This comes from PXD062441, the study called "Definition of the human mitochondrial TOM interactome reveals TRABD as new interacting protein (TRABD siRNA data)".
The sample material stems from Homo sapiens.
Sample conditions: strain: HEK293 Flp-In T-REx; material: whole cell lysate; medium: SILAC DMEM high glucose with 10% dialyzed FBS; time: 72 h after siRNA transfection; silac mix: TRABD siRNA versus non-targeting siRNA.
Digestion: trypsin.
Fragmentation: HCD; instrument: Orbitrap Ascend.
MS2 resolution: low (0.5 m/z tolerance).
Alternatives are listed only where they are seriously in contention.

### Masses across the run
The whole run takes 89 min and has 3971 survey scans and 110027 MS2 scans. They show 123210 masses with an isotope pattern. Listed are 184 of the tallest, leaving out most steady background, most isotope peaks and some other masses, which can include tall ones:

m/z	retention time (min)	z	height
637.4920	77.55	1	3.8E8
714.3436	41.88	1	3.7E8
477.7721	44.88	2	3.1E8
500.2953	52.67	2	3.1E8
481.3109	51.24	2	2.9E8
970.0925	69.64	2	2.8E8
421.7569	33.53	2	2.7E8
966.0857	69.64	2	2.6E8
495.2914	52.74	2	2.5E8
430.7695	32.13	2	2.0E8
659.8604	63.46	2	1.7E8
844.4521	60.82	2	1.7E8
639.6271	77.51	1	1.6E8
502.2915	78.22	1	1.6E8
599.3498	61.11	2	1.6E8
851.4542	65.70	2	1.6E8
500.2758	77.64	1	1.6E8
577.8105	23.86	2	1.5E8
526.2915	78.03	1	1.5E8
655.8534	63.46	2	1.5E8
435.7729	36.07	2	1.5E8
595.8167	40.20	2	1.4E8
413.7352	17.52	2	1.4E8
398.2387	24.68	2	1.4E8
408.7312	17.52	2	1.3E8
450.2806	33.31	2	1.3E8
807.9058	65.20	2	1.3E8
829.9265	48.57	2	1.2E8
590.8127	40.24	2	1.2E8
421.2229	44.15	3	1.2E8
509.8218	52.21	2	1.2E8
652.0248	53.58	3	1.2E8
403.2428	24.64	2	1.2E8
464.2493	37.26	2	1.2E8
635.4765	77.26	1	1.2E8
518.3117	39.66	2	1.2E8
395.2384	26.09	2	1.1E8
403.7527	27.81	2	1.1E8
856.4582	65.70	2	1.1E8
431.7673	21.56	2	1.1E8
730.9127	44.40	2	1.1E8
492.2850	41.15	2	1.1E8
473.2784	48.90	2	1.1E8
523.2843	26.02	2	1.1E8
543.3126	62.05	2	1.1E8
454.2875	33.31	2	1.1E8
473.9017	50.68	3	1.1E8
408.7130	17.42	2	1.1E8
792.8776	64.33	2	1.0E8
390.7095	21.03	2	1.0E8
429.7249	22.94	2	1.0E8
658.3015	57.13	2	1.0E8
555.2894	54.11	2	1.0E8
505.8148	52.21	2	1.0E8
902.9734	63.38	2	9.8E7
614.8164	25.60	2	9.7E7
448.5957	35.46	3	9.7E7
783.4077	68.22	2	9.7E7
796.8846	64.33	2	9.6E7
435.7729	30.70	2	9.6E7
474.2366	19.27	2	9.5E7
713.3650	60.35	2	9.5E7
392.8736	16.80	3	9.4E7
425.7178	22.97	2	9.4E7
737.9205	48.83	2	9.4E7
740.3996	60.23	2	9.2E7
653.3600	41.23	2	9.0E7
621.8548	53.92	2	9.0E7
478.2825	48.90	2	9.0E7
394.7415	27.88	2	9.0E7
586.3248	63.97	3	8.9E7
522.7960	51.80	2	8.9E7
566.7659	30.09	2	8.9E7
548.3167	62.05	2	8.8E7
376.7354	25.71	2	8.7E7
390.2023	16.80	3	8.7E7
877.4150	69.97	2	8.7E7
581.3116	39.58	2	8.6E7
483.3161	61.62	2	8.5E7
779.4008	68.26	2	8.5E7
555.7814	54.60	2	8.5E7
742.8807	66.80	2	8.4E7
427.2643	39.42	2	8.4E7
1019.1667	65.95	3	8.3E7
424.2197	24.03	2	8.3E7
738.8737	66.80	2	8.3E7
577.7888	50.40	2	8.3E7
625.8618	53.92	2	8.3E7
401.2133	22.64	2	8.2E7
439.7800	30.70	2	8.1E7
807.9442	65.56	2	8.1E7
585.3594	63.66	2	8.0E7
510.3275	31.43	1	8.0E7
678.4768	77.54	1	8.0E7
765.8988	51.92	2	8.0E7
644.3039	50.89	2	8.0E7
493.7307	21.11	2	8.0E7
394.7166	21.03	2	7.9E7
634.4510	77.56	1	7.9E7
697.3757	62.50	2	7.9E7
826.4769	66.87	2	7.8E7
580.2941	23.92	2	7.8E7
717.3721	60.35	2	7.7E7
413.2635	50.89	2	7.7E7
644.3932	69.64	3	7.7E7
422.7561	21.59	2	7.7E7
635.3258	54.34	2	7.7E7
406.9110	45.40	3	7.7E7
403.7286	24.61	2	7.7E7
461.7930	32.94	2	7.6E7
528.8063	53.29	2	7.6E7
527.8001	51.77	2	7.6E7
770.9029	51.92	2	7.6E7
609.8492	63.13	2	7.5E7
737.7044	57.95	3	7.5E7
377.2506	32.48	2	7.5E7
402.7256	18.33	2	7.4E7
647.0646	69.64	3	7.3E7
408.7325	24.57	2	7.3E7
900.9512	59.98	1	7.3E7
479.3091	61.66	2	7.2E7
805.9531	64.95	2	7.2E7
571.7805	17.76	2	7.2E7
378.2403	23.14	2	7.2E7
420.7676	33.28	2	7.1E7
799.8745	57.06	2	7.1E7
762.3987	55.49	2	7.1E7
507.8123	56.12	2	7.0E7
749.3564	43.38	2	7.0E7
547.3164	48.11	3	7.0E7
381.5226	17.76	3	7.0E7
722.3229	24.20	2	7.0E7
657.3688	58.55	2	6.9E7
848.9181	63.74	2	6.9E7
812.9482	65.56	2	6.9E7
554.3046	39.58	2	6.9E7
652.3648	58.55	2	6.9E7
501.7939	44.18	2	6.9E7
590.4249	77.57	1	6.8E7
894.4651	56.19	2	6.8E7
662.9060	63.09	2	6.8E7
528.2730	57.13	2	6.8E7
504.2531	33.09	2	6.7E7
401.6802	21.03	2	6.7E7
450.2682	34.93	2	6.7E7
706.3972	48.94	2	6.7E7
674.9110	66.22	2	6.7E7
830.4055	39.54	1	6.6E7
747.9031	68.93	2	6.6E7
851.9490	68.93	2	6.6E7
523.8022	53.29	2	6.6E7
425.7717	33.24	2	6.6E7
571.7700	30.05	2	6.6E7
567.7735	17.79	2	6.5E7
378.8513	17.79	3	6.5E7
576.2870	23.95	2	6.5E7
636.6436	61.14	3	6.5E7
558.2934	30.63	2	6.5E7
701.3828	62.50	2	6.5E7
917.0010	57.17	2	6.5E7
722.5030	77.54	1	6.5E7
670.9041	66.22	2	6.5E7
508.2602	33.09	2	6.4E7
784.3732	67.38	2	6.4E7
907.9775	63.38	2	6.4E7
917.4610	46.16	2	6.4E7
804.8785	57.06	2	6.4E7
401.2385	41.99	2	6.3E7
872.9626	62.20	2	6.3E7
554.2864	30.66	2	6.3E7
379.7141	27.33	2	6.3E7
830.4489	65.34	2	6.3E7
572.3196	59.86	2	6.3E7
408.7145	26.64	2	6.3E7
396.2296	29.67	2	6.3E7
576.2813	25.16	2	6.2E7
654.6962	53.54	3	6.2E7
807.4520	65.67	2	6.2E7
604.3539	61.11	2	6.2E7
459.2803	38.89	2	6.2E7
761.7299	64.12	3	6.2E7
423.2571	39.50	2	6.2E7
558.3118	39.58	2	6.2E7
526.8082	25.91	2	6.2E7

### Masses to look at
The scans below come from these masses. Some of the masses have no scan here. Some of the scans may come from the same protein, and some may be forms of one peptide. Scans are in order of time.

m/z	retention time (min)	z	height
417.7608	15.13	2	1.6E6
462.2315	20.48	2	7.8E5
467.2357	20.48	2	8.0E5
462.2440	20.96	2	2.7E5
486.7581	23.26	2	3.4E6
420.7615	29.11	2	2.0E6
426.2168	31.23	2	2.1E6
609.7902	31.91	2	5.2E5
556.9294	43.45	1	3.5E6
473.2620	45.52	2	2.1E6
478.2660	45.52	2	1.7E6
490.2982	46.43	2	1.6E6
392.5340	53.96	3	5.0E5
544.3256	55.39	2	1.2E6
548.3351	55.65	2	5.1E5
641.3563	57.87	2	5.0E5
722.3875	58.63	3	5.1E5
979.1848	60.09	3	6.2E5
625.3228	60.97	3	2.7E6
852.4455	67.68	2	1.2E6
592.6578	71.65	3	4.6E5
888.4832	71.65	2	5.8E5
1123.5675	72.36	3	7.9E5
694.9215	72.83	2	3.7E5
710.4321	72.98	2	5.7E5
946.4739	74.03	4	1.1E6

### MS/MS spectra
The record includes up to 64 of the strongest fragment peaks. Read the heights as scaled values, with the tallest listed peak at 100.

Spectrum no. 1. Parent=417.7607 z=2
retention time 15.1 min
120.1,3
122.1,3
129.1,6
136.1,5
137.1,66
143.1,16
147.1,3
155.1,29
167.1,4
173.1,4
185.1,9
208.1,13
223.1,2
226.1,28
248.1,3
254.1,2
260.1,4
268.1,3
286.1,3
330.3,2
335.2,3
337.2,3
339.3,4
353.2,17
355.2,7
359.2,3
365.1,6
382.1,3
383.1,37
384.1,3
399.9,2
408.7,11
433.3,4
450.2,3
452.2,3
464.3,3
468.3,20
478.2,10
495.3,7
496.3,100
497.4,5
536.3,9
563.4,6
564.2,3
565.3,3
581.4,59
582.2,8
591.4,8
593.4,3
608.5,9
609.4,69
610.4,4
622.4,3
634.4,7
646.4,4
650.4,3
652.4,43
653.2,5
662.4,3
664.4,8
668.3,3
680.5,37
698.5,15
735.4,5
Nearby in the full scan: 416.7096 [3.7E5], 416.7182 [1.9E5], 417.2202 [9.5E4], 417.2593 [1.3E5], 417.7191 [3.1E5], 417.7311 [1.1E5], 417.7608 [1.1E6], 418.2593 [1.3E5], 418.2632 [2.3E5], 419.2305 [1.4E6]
Fragment assignments:
b4: 496.3
b5: 609.4
y1-H2O: 137.1
y5: 581.4
b6: 680.5
b3: 383.1
y1: 155.1
a2 or y2: 226.1
a4: 468.3
y2-H2O: 208.1
precursor-H2O^2: 408.7
b4-H2O: 478.2
y5 13C: 582.2
b5-H2O: 591.4
a3: 355.2
y5-H2O: 563.4
b3-H2O: 365.1
b4 13C: 497.4
b5 13C: 610.4
y3: 339.3
y6-H2O: 650.4
b3 13C: 384.1
y6: 668.3
b6-H2O: 662.4
y5-H2O 13C: 564.2
b2: 254.1
Leading candidate: R(+10)SELIAK(+8), 99%
Source protein: Protein SET (SET, Q01105) (or a close relative)

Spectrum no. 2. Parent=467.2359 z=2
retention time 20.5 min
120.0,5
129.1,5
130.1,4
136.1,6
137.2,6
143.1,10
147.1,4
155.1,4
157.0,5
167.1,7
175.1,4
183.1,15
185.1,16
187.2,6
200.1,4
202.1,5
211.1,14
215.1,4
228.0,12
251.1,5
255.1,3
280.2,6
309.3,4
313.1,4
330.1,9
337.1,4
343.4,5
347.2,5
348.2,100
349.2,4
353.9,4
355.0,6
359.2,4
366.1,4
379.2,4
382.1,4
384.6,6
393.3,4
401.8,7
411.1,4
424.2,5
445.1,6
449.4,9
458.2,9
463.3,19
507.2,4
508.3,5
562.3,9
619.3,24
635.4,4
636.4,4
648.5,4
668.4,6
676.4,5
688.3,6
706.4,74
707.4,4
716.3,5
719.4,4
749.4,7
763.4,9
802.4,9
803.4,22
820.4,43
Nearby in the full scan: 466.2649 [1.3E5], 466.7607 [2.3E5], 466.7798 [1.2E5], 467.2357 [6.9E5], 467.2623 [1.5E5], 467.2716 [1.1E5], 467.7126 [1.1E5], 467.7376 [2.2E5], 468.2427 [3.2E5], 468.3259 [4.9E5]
Fragment assignments:
y2: 348.2
y6: 706.4
y7: 820.4
y5: 619.3
y7-NH3: 803.4
y3: 463.3
y1: 185.1
b2-NH3: 211.1
b2: 228.0
y4: 562.3
y7-H2O: 802.4
precursor-H2O^2: 458.2
y2-H2O: 330.1
y1-H2O: 167.1
b7: 749.4
y6-H2O: 688.3
immonium Y: 136.1
a2: 200.1
y6 13C: 707.4
Leading candidate: LNSGVDYR(+10), 99%
Source protein: U6 snRNA-associated Sm-like protein LSm6 (LSM6, P62312)

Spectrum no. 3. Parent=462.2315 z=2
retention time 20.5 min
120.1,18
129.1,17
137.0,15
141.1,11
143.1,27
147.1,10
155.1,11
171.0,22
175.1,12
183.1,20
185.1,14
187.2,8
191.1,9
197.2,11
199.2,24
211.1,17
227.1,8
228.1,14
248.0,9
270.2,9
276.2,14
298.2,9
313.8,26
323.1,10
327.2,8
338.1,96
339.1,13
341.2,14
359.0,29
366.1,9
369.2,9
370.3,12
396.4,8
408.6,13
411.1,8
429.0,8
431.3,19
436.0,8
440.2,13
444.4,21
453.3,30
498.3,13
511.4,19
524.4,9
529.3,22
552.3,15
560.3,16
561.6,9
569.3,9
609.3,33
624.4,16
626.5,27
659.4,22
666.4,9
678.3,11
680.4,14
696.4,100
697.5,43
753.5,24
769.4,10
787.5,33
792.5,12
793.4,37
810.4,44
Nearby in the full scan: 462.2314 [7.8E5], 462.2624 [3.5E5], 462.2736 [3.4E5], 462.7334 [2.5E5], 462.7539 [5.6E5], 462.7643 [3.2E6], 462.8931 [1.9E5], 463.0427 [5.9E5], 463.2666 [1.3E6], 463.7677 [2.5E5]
Relative to scan 2, the neutral mass is about 10.01 Da lighter. The peaks in common include that scan's b2. Moved by the same mass: scan 2's y1 to 175.1, y2 to 338.1, y4 to 552.3, y5 to 609.3, y6 to 696.4.
Fragment assignments:
y6: 696.4
y2: 338.1
y7: 810.4
y6 13C: 697.5
y7-NH3: 793.4
y5: 609.3
b2-NH3: 211.1
y4: 552.3
b2: 228.1
y1: 175.1
y6-H2O: 678.3
b6-NH3: 569.3
b3-NH3: 298.2
Leading candidate: LNSGVDYR, 99%
Source protein: U6 snRNA-associated Sm-like protein LSm6 (LSM6, P62312)

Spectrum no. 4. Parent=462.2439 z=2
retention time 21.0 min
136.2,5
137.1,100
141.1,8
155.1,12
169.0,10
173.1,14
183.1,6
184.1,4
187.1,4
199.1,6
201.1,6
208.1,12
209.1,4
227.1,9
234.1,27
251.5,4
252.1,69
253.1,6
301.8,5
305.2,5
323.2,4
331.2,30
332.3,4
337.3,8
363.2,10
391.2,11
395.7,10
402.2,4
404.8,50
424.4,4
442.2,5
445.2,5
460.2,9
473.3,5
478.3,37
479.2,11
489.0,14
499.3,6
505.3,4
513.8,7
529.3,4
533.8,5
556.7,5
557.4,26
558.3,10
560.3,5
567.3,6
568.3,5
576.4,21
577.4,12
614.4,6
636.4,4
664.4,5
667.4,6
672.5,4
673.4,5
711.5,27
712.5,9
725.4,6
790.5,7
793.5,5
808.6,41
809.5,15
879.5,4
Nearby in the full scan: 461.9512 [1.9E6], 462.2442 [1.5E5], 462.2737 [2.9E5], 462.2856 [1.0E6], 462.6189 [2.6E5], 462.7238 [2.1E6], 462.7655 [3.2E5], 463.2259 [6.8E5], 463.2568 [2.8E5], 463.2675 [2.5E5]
Fragment assignments:
y1-H2O: 137.1
b2 or y2: 252.1
y4: 478.3
y3-H2O or b3-H2O: 331.2
b2-H2O or y2-H2O: 234.1
b5-H2O or y5-H2O: 557.4
y1: 155.1
y4 13C: 479.2
y4-H2O: 460.2
Leading candidate: NHPPEPPK(+8), 95%
Source protein: G protein-coupled receptor kinase 5 (GRK5, P34947)

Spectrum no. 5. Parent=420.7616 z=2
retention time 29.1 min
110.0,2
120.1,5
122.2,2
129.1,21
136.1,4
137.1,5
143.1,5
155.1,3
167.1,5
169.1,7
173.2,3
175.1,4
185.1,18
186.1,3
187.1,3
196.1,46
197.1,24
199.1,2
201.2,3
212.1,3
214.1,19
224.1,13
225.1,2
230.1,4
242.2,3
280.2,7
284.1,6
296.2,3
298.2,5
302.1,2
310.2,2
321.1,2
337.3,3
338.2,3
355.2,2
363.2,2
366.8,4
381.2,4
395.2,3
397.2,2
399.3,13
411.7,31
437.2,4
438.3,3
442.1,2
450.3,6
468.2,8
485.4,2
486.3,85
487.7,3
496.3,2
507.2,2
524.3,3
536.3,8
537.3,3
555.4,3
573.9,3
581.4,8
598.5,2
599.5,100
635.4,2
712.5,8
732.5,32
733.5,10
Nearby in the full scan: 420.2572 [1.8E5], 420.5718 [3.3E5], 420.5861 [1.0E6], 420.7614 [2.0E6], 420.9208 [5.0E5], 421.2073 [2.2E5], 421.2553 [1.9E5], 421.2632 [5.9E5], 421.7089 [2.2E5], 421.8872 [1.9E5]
Fragment assignments:
y5: 599.5
y4: 486.3
precursor-H2O^2: 411.7
a2: 214.1
y1: 185.1
y3: 399.3
b2-H2O: 224.1
y4-H2O: 468.2
y5-H2O: 581.4
y6: 712.5
y2-H2O: 280.2
y2: 298.2
y1-H2O: 167.1
b3-NH3: 338.2
b3-H2O: 337.3
b2: 242.2
b3: 355.2
Leading candidate: QIISTIR(+10), 99%
Source protein: Squalene synthase (FDFT1, P37268)

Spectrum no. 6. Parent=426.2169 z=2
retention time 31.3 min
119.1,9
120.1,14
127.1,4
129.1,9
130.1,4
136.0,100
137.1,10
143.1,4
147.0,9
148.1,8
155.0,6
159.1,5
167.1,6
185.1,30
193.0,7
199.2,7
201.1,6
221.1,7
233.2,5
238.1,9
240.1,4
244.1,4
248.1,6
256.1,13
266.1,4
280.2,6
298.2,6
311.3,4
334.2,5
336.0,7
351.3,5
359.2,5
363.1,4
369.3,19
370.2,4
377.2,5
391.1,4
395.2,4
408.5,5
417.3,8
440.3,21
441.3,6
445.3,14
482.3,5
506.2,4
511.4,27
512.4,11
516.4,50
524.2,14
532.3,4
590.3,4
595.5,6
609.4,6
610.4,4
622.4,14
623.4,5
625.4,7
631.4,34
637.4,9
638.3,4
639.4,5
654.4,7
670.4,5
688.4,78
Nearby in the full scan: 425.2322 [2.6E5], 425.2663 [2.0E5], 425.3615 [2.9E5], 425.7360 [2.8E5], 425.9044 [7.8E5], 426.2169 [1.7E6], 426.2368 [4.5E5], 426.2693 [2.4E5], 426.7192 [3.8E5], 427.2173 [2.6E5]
Fragment assignments:
y6: 688.4
y4: 516.4
y5: 631.4
y1: 185.1
y3: 445.3
immonium F: 120.1
b3: 336.0
a2: 193.0
b2: 221.1
y2: 298.2
y1-H2O: 167.1
y6-H2O: 670.4
Leading candidate: YGDAFIR(+10), 99%
Source protein: U6 snRNA-associated Sm-like protein LSm6 (LSM6, P62312)

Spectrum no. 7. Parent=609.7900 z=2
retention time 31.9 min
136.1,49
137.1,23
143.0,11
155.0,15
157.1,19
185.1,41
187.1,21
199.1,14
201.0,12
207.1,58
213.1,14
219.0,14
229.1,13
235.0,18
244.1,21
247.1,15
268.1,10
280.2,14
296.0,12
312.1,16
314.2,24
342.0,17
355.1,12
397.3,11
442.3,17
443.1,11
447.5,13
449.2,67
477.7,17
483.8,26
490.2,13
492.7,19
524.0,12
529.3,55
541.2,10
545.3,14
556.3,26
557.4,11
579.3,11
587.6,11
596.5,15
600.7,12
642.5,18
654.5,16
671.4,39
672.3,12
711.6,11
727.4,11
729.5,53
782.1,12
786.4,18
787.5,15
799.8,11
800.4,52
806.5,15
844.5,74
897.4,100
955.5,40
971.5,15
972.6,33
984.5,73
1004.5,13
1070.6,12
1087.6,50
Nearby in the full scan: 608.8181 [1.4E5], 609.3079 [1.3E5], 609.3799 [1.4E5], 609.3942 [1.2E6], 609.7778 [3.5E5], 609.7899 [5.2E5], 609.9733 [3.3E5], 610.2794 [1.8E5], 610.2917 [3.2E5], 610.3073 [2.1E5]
Fragment assignments:
y8: 844.5
y5: 529.3
y7: 729.5
y10: 1087.6
y9-NH3: 955.5
y9: 972.6
y6: 642.5
y4: 442.3
b2: 247.1
b4: 490.2
b2-H2O: 229.1
y10-NH3: 1070.6
precursor-H2O^2: 600.7
y2: 268.1
Leading candidate: MDQDSLSSSLK(+8), 99%
Source protein: Squalene synthase (FDFT1, P37268)

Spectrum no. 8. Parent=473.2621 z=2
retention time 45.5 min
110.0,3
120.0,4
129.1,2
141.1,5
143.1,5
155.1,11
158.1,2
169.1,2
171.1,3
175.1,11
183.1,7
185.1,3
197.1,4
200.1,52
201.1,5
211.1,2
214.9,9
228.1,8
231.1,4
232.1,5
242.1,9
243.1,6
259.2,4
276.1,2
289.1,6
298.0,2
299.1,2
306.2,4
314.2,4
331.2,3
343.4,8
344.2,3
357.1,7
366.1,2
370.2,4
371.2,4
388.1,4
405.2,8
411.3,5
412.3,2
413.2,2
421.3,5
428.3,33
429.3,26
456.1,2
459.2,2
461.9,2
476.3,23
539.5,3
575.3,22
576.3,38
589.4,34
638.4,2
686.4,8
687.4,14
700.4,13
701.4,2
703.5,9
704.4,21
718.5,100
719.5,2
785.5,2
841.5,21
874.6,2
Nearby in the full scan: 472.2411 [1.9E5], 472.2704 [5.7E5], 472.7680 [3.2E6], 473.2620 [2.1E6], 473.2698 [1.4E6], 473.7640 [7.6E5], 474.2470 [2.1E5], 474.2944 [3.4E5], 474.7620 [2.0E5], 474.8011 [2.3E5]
Fragment assignments:
y6: 718.5
a2: 200.1
y5: 589.4
y4: 476.3
y6-H2O: 700.4
y1: 175.1
y3: 405.2
b2: 228.1
b3: 357.1
y2-NH3: 289.1
y2: 306.2
b2-NH3: 211.1
y4-NH3: 459.2
y6 13C: 719.5
y1-NH3: 158.1
Leading candidate: NIELAVMR, 99%
Source protein: Proteasome subunit alpha type-7 (PSMA7, O14818)

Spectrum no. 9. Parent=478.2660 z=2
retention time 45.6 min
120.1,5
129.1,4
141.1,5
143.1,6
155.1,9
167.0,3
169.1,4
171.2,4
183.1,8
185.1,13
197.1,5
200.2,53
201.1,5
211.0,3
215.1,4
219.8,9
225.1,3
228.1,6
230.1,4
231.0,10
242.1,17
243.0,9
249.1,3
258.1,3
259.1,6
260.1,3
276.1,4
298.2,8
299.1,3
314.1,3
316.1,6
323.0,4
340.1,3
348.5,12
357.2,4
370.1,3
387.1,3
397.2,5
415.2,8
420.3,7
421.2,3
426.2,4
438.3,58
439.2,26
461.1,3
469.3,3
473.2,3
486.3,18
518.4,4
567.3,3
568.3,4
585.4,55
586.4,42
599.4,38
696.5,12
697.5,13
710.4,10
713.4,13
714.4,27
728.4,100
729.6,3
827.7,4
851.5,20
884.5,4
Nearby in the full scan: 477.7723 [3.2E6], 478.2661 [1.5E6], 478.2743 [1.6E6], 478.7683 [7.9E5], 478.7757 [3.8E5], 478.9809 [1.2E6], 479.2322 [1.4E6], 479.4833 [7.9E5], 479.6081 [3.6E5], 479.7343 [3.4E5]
Compared with scan 8, the neutral mass is about 10.01 Da heavier. Recurring here: scan 8's b2 and b3. Moved by the same mass: that scan's y1 to 185.1, y2 to 316.1, y3 to 415.2, y4 to 486.3, y5 to 599.4.
Fragment assignments:
y6: 728.4
a2: 200.2
y5: 599.4
y4: 486.3
y1: 185.1
y6-H2O: 710.4
y3: 415.2
y2-H2O: 298.2
y2: 316.1
b2: 228.1
y3-H2O: 397.2
b3: 357.2
y6 13C: 729.6
b3-NH3: 340.1
Leading candidate: NIELAVMR(+10), 99%
Source protein: Proteasome subunit alpha type-7 (PSMA7, O14818)

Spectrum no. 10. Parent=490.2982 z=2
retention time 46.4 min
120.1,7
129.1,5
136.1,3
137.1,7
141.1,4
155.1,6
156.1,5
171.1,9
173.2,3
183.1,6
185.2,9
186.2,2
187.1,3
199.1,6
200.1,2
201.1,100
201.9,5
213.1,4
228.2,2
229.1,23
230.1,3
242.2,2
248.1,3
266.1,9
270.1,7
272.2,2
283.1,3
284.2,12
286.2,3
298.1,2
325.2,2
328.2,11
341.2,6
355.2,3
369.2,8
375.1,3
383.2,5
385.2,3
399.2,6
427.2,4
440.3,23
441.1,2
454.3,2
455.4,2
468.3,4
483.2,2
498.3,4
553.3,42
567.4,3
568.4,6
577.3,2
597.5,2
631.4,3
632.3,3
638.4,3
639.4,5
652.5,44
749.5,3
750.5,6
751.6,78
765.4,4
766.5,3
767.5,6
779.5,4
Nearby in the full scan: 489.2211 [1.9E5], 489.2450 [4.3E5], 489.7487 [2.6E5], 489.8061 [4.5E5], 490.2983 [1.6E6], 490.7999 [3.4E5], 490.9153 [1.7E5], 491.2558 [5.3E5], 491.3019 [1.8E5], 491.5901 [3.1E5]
Fragment assignments:
a2: 201.1
y7: 751.6
y6: 652.5
y5: 553.3
y4: 440.3
b2: 229.1
y2: 284.2
b3: 328.2
y2-H2O: 266.1
y1-H2O: 137.1
y1: 155.1
y3: 383.2
b4: 427.2
b6: 597.5
y4 13C: 441.1
Leading candidate: DIVVLGVEK(+8), 99%
Source protein: Proteasome subunit alpha type-7 (PSMA7, O14818)

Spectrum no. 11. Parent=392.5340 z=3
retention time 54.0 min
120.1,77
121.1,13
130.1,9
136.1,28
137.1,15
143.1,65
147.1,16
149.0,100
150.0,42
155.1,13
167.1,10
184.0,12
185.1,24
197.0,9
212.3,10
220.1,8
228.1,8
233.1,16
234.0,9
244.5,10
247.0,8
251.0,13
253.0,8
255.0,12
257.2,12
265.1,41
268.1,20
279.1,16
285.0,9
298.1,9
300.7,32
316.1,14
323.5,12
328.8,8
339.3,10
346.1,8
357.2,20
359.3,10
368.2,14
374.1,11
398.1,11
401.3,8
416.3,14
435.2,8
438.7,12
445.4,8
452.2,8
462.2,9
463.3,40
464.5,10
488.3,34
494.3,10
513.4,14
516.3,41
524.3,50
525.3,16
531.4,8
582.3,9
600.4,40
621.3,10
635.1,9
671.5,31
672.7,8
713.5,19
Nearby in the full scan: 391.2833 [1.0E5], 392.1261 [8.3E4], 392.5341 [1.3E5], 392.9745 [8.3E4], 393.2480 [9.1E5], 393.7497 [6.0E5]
Fragment assignments:
immonium F: 120.1
a2: 143.1
y3 or b4: 463.3
y4: 600.4
y4^2: 300.7
immonium Y: 136.1
y1: 185.1
b6^2 or y5^2: 357.2
y5 or b6: 713.5
y2: 316.1
a4: 435.2
Leading candidate: GLEYLHFMR(+10), 99%
Source protein: Serine/threonine-protein kinase 4 (STK4, Q13043) (or a close relative)

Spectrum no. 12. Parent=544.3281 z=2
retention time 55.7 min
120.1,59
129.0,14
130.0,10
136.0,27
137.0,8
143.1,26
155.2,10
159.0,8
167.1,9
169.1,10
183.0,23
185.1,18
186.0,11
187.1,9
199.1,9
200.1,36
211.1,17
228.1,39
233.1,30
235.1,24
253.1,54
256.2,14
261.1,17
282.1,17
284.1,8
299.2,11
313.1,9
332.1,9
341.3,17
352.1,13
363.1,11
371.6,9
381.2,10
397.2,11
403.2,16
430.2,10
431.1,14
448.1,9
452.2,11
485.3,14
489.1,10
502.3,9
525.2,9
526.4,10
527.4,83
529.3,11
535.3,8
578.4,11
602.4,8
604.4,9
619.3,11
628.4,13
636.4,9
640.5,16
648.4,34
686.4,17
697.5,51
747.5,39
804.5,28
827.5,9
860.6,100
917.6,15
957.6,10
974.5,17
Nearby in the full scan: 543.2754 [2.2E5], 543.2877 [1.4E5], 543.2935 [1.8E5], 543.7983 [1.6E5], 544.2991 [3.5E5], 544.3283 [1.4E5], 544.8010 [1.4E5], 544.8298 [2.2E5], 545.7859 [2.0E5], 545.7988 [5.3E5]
Fragment assignments:
y8: 860.6
y5: 527.4
y7: 697.5
b2: 228.1
a2: 200.1
immonium Y: 136.0
y9: 974.5
b2-NH3: 211.1
y3-H2O: 341.3
y6: 640.5
b4-NH3 or y8^2: 431.1
b4-H2O or y4: 430.2
y9-NH3: 957.6
b4: 448.1
precursor-H2O^2: 535.3
Leading candidate: LNYGIPAIVK, 99%
Source protein: Junction plakoglobin (JUP, P14923)

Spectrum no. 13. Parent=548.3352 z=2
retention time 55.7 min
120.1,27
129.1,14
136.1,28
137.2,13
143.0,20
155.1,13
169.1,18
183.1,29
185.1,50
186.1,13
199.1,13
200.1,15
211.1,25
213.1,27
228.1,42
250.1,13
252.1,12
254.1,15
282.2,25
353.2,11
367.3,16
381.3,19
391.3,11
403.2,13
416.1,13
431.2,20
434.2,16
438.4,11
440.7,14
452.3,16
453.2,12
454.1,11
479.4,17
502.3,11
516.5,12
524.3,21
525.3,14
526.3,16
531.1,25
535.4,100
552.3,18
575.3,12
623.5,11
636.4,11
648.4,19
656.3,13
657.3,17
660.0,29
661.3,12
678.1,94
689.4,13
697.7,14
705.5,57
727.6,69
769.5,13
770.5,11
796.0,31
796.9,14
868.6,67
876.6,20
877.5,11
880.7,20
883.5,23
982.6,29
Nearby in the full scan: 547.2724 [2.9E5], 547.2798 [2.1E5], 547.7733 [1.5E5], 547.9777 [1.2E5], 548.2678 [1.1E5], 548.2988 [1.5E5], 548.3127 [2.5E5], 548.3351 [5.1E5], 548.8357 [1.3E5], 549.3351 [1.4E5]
Against scan 12, the neutral mass is about 8.01 Da heavier. Recurring here: that scan's b2. Shifted by that mass: that scan's y5 to 535.4, y6 to 648.4, y7 to 705.5, y8 to 868.6, y9 to 982.6.
Fragment assignments:
y5: 535.4
y8: 868.6
y7: 705.5
b2: 228.1
y9: 982.6
immonium Y: 136.1
b2-NH3: 211.1
b4-NH3: 431.2
y6: 648.4
y3: 367.3
y2: 254.1
a2: 200.1
y1: 155.1
y7^2: 353.2
y4: 438.4
b3: 391.3
Leading candidate: LNYGIPAIVK(+8), 99%
Source protein: Junction plakoglobin (JUP, P14923)

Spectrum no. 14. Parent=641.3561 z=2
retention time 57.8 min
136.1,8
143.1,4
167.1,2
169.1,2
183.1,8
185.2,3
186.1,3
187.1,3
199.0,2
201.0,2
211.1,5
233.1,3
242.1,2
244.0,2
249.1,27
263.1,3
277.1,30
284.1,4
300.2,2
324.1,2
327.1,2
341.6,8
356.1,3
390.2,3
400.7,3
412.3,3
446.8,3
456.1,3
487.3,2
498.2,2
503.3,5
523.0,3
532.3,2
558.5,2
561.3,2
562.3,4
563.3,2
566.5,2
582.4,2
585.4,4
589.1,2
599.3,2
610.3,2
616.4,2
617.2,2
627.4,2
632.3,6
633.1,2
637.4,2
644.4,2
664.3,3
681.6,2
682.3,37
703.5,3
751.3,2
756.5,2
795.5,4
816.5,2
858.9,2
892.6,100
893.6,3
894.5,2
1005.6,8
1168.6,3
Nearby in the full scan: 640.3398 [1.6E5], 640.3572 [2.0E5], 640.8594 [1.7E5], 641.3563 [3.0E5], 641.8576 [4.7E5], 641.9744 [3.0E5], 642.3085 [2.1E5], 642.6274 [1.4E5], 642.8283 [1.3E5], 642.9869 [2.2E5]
Fragment assignments:
y8: 892.6
y6: 682.3
b2: 277.1
a2: 249.1
immonium Y: 136.1
y6^2: 341.6
y9: 1005.6
y7: 795.5
y5: 585.4
b3: 390.2
y1: 185.2
y8^2: 446.8
y8 13C: 893.6
y10: 1168.6
b4: 487.3
Leading candidate: IYIPLPEEAAR(+10), 99%
Source protein: Vacuolar protein sorting-associated protein 4A (VPS4A, Q9UN37)

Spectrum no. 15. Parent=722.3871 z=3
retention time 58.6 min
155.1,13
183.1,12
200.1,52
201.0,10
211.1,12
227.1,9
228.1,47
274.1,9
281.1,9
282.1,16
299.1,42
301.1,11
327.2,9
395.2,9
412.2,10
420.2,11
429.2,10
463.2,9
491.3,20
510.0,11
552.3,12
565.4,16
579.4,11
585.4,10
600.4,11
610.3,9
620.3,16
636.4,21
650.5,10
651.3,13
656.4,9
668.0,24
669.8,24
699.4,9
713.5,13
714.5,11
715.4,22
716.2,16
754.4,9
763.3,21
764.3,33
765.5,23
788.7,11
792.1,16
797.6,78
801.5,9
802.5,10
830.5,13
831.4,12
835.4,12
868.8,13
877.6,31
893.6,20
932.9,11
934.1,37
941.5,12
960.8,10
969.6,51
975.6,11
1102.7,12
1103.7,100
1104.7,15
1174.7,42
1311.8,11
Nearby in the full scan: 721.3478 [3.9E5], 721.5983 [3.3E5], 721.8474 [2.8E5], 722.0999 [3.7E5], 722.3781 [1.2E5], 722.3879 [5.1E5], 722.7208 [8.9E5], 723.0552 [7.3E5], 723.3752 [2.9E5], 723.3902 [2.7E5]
Fragment assignments:
y10: 1103.7
y15^2: 797.6
a2: 200.1
y18^2: 969.6
b2: 228.1
b3: 299.1
y11: 1174.7
y17^2: 934.1
y16^2: 877.6
y6: 636.4
y8: 893.6
y2: 282.1
b15-H2O^2: 792.1
y5: 565.4
y10 13C: 1104.7
y13^2: 713.5
b6-H2O: 651.3
y10^2: 552.3
b2-NH3: 211.1
y12: 1311.8
y15-H2O^2: 788.7
b4: 412.2
y12^2: 656.4
y3 or b4-NH3: 395.2
b3-H2O: 281.1
Leading candidate: NLALC(cam)PANHAPLQEAAVIPR(+10), 99%
Source protein: Junction plakoglobin (JUP, P14923)

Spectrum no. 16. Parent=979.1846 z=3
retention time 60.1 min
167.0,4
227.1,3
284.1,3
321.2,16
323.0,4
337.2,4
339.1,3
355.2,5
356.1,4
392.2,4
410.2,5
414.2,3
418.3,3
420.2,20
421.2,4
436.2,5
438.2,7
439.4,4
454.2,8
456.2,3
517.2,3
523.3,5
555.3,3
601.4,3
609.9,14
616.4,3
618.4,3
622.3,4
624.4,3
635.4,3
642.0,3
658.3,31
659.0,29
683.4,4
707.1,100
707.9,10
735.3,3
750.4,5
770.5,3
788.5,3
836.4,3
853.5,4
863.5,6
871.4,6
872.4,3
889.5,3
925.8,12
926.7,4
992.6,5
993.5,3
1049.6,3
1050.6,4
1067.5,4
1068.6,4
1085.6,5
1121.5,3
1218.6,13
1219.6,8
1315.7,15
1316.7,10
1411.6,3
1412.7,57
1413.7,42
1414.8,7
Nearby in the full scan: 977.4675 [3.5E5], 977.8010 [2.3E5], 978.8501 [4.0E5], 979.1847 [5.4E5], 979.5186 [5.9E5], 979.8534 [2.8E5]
Fragment assignments:
b13^2: 707.1
b13: 1412.7
b13 13C: 1413.7
b12^2: 658.3
y3: 420.2
b12: 1315.7
b12 13C: 1316.7
y6: 750.4
y19^2: 1067.5
y3 13C: 421.2
b3: 337.2
b8: 889.5
y4: 517.2
y5-H2O: 635.4
Leading candidate: R(+10)AVK(+8)DTLSNPQSPQPSPYNSPK(+8)PQHK(+8), 90%
Source protein: E3 ubiquitin-protein ligase NEDD4-like (NEDD4L, Q96PU5)

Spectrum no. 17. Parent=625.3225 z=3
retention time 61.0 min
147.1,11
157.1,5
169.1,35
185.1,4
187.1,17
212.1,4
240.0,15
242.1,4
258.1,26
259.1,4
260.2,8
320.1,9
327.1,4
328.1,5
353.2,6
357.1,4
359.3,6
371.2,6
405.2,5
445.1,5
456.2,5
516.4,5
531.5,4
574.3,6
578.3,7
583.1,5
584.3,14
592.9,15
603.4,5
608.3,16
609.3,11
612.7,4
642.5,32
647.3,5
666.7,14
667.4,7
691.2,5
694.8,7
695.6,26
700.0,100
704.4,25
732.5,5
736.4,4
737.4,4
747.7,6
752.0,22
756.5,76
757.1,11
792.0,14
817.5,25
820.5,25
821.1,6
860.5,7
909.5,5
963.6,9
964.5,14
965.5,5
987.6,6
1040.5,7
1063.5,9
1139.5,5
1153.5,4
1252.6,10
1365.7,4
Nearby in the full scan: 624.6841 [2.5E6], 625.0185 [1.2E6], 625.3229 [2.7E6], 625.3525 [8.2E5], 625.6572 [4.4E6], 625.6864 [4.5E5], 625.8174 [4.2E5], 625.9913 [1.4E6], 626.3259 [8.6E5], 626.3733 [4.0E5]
Fragment assignments:
y12^2: 695.6
y13^2: 752.0
y11-H2O^2: 608.3
b15^2: 792.0
b11^2: 584.3
y8: 964.5
b6^2: 320.1
y9: 1063.5
y6^2: 353.2
y8 13C: 965.5
b7: 737.4
b2: 185.1
Leading candidate: PSSPLRVAVVC(cam)SSNQNR isolated at M+3, 60% / other, 40%
Source protein: RNA polymerase II subunit A C-terminal domain phosphatase SSU72 (SSU72, Q9NP77), if the peptide is right

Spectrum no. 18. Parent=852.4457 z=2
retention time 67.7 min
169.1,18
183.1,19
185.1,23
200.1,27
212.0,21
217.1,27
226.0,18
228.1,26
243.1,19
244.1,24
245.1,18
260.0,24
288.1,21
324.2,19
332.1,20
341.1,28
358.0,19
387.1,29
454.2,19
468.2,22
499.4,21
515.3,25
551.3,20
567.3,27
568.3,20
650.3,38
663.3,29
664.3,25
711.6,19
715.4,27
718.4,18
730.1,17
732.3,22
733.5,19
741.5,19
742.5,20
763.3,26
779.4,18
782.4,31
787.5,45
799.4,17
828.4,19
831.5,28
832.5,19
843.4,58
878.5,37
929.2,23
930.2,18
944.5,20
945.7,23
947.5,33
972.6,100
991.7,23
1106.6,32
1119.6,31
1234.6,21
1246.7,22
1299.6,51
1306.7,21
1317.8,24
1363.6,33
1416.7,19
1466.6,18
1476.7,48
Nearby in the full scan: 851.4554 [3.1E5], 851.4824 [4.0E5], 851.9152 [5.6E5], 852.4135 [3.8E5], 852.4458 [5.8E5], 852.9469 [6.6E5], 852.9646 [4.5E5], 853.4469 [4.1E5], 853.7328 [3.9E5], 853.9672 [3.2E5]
Fragment assignments:
y8: 972.6
precursor-H2O^2: 843.4
y12: 1476.7
y11: 1363.6
y9: 1119.6
b3: 341.1
a2: 200.1
b6-NH3: 715.4
b2: 228.1
y1: 185.1
b6: 732.3
y10: 1234.6
y2: 332.1
b3-NH3: 324.2
Leading candidate: QVLEDFPTISLEFR(+10), 99%
Source protein: Squalene synthase (FDFT1, P37268)

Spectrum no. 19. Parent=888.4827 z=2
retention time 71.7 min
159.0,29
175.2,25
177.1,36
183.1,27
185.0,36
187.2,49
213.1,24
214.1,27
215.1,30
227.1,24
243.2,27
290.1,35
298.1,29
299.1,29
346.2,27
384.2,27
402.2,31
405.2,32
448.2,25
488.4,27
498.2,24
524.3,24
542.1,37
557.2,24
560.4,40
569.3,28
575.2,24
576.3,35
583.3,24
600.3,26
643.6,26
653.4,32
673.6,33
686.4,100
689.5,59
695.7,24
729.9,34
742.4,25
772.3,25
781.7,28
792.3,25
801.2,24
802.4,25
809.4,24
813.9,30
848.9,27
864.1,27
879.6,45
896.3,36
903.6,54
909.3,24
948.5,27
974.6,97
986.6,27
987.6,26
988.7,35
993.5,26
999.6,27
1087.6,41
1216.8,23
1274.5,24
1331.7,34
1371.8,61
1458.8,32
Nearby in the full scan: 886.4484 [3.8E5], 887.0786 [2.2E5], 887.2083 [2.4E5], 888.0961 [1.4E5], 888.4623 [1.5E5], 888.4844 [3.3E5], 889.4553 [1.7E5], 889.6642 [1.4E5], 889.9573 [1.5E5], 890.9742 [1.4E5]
Fragment assignments:
y9: 974.6
y6: 689.5
y8: 903.6
a2: 187.2
precursor-H2O^2: 879.6
y10 or b10: 1087.6
b5: 560.4
b5-H2O: 542.1
y5: 576.3
y12: 1331.7
b2: 215.1
b3-H2O: 298.1
y14^2: 781.7
y2-NH3: 243.2
b7: 802.4
y4: 448.2
y11: 1216.8
Leading candidate: TLTEDEIATILQSTLK, 99%
Source protein: Serine/threonine-protein kinase 4 (STK4, Q13043)

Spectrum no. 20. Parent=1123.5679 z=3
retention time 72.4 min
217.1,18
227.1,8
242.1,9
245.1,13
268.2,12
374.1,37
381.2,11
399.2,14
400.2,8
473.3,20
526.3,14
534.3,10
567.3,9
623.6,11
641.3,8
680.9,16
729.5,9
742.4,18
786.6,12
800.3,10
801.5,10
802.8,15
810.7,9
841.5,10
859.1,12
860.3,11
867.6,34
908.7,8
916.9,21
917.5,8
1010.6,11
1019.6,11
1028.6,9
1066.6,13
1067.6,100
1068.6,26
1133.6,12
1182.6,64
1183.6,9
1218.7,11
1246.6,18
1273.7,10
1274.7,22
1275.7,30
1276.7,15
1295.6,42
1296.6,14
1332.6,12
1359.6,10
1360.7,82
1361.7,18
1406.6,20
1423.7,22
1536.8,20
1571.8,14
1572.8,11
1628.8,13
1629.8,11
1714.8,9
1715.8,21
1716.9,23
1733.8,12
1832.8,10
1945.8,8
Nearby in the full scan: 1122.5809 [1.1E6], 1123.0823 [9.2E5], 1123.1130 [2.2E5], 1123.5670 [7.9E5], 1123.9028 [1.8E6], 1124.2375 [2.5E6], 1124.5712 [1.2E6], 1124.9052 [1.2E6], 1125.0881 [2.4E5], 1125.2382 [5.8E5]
Fragment assignments:
y9: 1067.6
b12: 1360.7
y10: 1182.6
y11: 1295.6
b15^2: 867.6
y9 13C: 1068.6
b15-H2O 13C: 1716.9
y12: 1423.7
b16^2: 916.9
b15-H2O: 1715.8
y13: 1536.8
y12-NH3: 1406.6
b11: 1246.6
b12 13C: 1361.7
y6: 742.4
b12^2: 680.9
b14^2: 802.8
y11 13C: 1296.6
y4: 526.3
b10: 1133.6
y2: 268.2
b15: 1733.8
a11: 1218.7
b3: 381.2
b9: 1019.6
y7: 841.5
b16: 1832.8
y9^2: 534.3
y10 13C: 1183.6
b13^2: 729.5
b18-H2O^2: 1028.6
b10^2: 567.3
y5: 641.3
Leading candidate: LTR(+10)PGSSYFNLNPFEVLQIDPEVTDEEIK(+8), 99%
Source protein: DnaJ homolog subfamily C member 8 (DNAJC8, O75937)

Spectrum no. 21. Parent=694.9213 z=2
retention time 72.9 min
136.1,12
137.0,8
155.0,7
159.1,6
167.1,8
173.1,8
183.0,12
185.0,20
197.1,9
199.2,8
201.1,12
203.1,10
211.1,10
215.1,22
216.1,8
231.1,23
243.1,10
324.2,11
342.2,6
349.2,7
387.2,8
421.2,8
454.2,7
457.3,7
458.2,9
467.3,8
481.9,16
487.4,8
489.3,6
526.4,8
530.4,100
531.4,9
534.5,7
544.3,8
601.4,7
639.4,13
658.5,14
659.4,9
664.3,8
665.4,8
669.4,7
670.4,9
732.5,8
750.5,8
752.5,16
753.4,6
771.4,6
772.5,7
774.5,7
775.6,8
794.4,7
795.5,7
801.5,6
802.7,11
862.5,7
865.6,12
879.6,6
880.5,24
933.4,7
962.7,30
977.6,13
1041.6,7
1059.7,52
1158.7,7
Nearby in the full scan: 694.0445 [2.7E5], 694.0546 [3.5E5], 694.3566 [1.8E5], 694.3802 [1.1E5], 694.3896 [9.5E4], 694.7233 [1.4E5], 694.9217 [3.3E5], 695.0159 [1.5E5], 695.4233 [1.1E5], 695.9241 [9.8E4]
Fragment assignments:
y9^2: 530.4
y9: 1059.7
y8: 962.7
b2: 231.1
y1: 185.0
y8^2: 481.9
y6: 752.5
y5: 639.4
y7: 865.6
a2: 203.1
y4: 526.4
y1-H2O: 167.1
b7: 750.5
b7-H2O: 732.5
y10: 1158.7
y9-H2O: 1041.6
y6 13C: 753.4
Leading candidate: TEVPPLLLILDR(+10), 99%
Source protein: Vacuolar protein sorting-associated protein 45 (VPS45, Q9NRW7)

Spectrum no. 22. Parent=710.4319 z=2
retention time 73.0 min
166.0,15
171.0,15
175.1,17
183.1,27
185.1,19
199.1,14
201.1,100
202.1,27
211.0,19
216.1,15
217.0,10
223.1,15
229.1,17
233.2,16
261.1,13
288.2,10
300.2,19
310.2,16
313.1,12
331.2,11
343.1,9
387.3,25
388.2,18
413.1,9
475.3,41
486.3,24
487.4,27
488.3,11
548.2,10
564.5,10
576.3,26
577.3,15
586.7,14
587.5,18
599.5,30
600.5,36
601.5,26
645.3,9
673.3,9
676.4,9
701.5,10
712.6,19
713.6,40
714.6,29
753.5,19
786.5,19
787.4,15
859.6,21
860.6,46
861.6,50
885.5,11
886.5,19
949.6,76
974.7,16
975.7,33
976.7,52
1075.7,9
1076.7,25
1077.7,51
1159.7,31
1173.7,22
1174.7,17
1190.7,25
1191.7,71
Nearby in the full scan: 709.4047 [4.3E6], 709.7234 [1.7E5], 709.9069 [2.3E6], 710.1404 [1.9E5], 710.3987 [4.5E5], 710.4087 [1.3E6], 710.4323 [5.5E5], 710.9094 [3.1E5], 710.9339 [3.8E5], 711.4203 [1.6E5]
Fragment assignments:
y8: 949.6
y8^2: 475.3
y10: 1159.7
y2: 300.2
y6: 753.5
y1: 185.1
a2: 233.2
b2: 261.1
precursor-H2O^2: 701.5
y3: 413.1
Leading candidate: FLPLPVVQLLDR(+10), 75% / other, 25%
Source protein: All-trans-retinol 13,14-reductase (RETSAT, Q6NUM9), if the peptide is right

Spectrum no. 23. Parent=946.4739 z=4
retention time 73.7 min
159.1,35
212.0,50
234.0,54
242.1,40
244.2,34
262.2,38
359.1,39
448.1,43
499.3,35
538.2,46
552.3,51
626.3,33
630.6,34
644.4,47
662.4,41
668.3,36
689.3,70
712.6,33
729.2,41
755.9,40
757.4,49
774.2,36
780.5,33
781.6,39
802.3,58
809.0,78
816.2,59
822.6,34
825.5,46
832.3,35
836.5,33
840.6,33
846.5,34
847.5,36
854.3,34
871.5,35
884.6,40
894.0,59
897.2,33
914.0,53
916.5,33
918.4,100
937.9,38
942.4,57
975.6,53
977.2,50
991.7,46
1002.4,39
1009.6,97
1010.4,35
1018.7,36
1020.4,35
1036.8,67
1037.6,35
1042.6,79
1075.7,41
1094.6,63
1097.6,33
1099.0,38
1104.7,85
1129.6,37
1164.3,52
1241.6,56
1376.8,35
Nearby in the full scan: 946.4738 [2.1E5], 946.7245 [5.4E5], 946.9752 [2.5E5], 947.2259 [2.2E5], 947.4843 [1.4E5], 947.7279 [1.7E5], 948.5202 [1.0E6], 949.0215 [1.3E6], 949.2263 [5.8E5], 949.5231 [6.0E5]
Fragment assignments:
y5: 689.3
y6: 802.3
y4: 552.3
y8: 1002.4
immonium W: 159.1
Leading candidate: IPNFWVTTFVNH(cam)PQVSALLGEEDEEALHYLTR, 20% / (cam)-IPNFWVTTFVNHPQVSALLGEEDEEALHYLTR, 10% / other, 70%
Source protein: Protein SET (SET, Q01105), if the peptide is right

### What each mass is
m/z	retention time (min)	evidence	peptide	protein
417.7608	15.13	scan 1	R(+10)SELIAK(+8)	SET (or a close relative)
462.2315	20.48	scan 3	LNSGVDYR	LSM6
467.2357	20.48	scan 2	LNSGVDYR(+10)	LSM6
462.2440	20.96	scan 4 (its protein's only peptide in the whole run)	NHPPEPPK(+8)	GRK5 (rests on one peptide)
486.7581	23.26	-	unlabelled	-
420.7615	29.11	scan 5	QIISTIR(+10)	FDFT1
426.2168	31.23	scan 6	YGDAFIR(+10)	LSM6
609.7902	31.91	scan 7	MDQDSLSSSLK(+8)	FDFT1
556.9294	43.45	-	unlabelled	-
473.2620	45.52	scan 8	NIELAVMR	PSMA7
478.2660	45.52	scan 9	NIELAVMR(+10)	PSMA7
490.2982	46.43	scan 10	DIVVLGVEK(+8)	PSMA7
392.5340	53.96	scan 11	GLEYLHFMR(+10)	STK4 (or a close relative)
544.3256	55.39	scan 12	LNYGIPAIVK	JUP
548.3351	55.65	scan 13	LNYGIPAIVK(+8)	JUP
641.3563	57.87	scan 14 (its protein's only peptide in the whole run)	IYIPLPEEAAR(+10)	VPS4A (rests on one peptide)
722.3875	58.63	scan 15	NLALC(cam)PANHAPLQEAAVIPR(+10)	JUP
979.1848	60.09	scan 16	R(+10)AVK(+8)DTLSNPQSPQPSPYNSPK(+8)PQHK(+8)	NEDD4L
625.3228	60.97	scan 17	PSSPLRVAVVC(cam)SSNQNR isolated at M+3 (uncertain)	SSU72, if the peptide is right
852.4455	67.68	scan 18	QVLEDFPTISLEFR(+10)	FDFT1
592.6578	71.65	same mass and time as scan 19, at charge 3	TLTEDEIATILQSTLK	STK4
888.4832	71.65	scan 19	TLTEDEIATILQSTLK	STK4
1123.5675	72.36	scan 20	LTR(+10)PGSSYFNLNPFEVLQIDPEVTDEEIK(+8)	DNAJC8
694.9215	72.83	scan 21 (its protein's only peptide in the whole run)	TEVPPLLLILDR(+10)	VPS45 (rests on one peptide)
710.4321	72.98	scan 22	FLPLPVVQLLDR(+10) (uncertain)	RETSAT, if the peptide is right
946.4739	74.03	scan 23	IPNFWVTTFVNH(cam)PQVSALLGEEDEEALHYLTR (only a guess)	SET, if the peptide is right

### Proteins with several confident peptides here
- Scans 2, 3 and 6: 2 peptides of U6 snRNA-associated Sm-like protein LSm6 (LSM6, P62312). These scans cover residues 24-31 and 60-66 of its 80 residues.
- Scans 5, 7 and 18: 3 peptides of Squalene synthase (FDFT1, P37268). These scans cover residues 31-41, 120-133 and 361-367 of its 417 residues.
- Scans 8, 9 and 10: 2 peptides of Proteasome subunit alpha type-7 (PSMA7, O14818). These scans cover residues 39-47 and 205-212 of its 248 residues.
- Scans 11 and 19: 2 peptides of Serine/threonine-protein kinase 4 (STK4, Q13043). These scans cover residues 120-144 of its 487 residues. 1 of the peptides could also come from a close relative.
- Scans 12, 13 and 15: 2 peptides of Junction plakoglobin (JUP, P14923). These scans cover residues 478-487 and 507-526 of its 745 residues.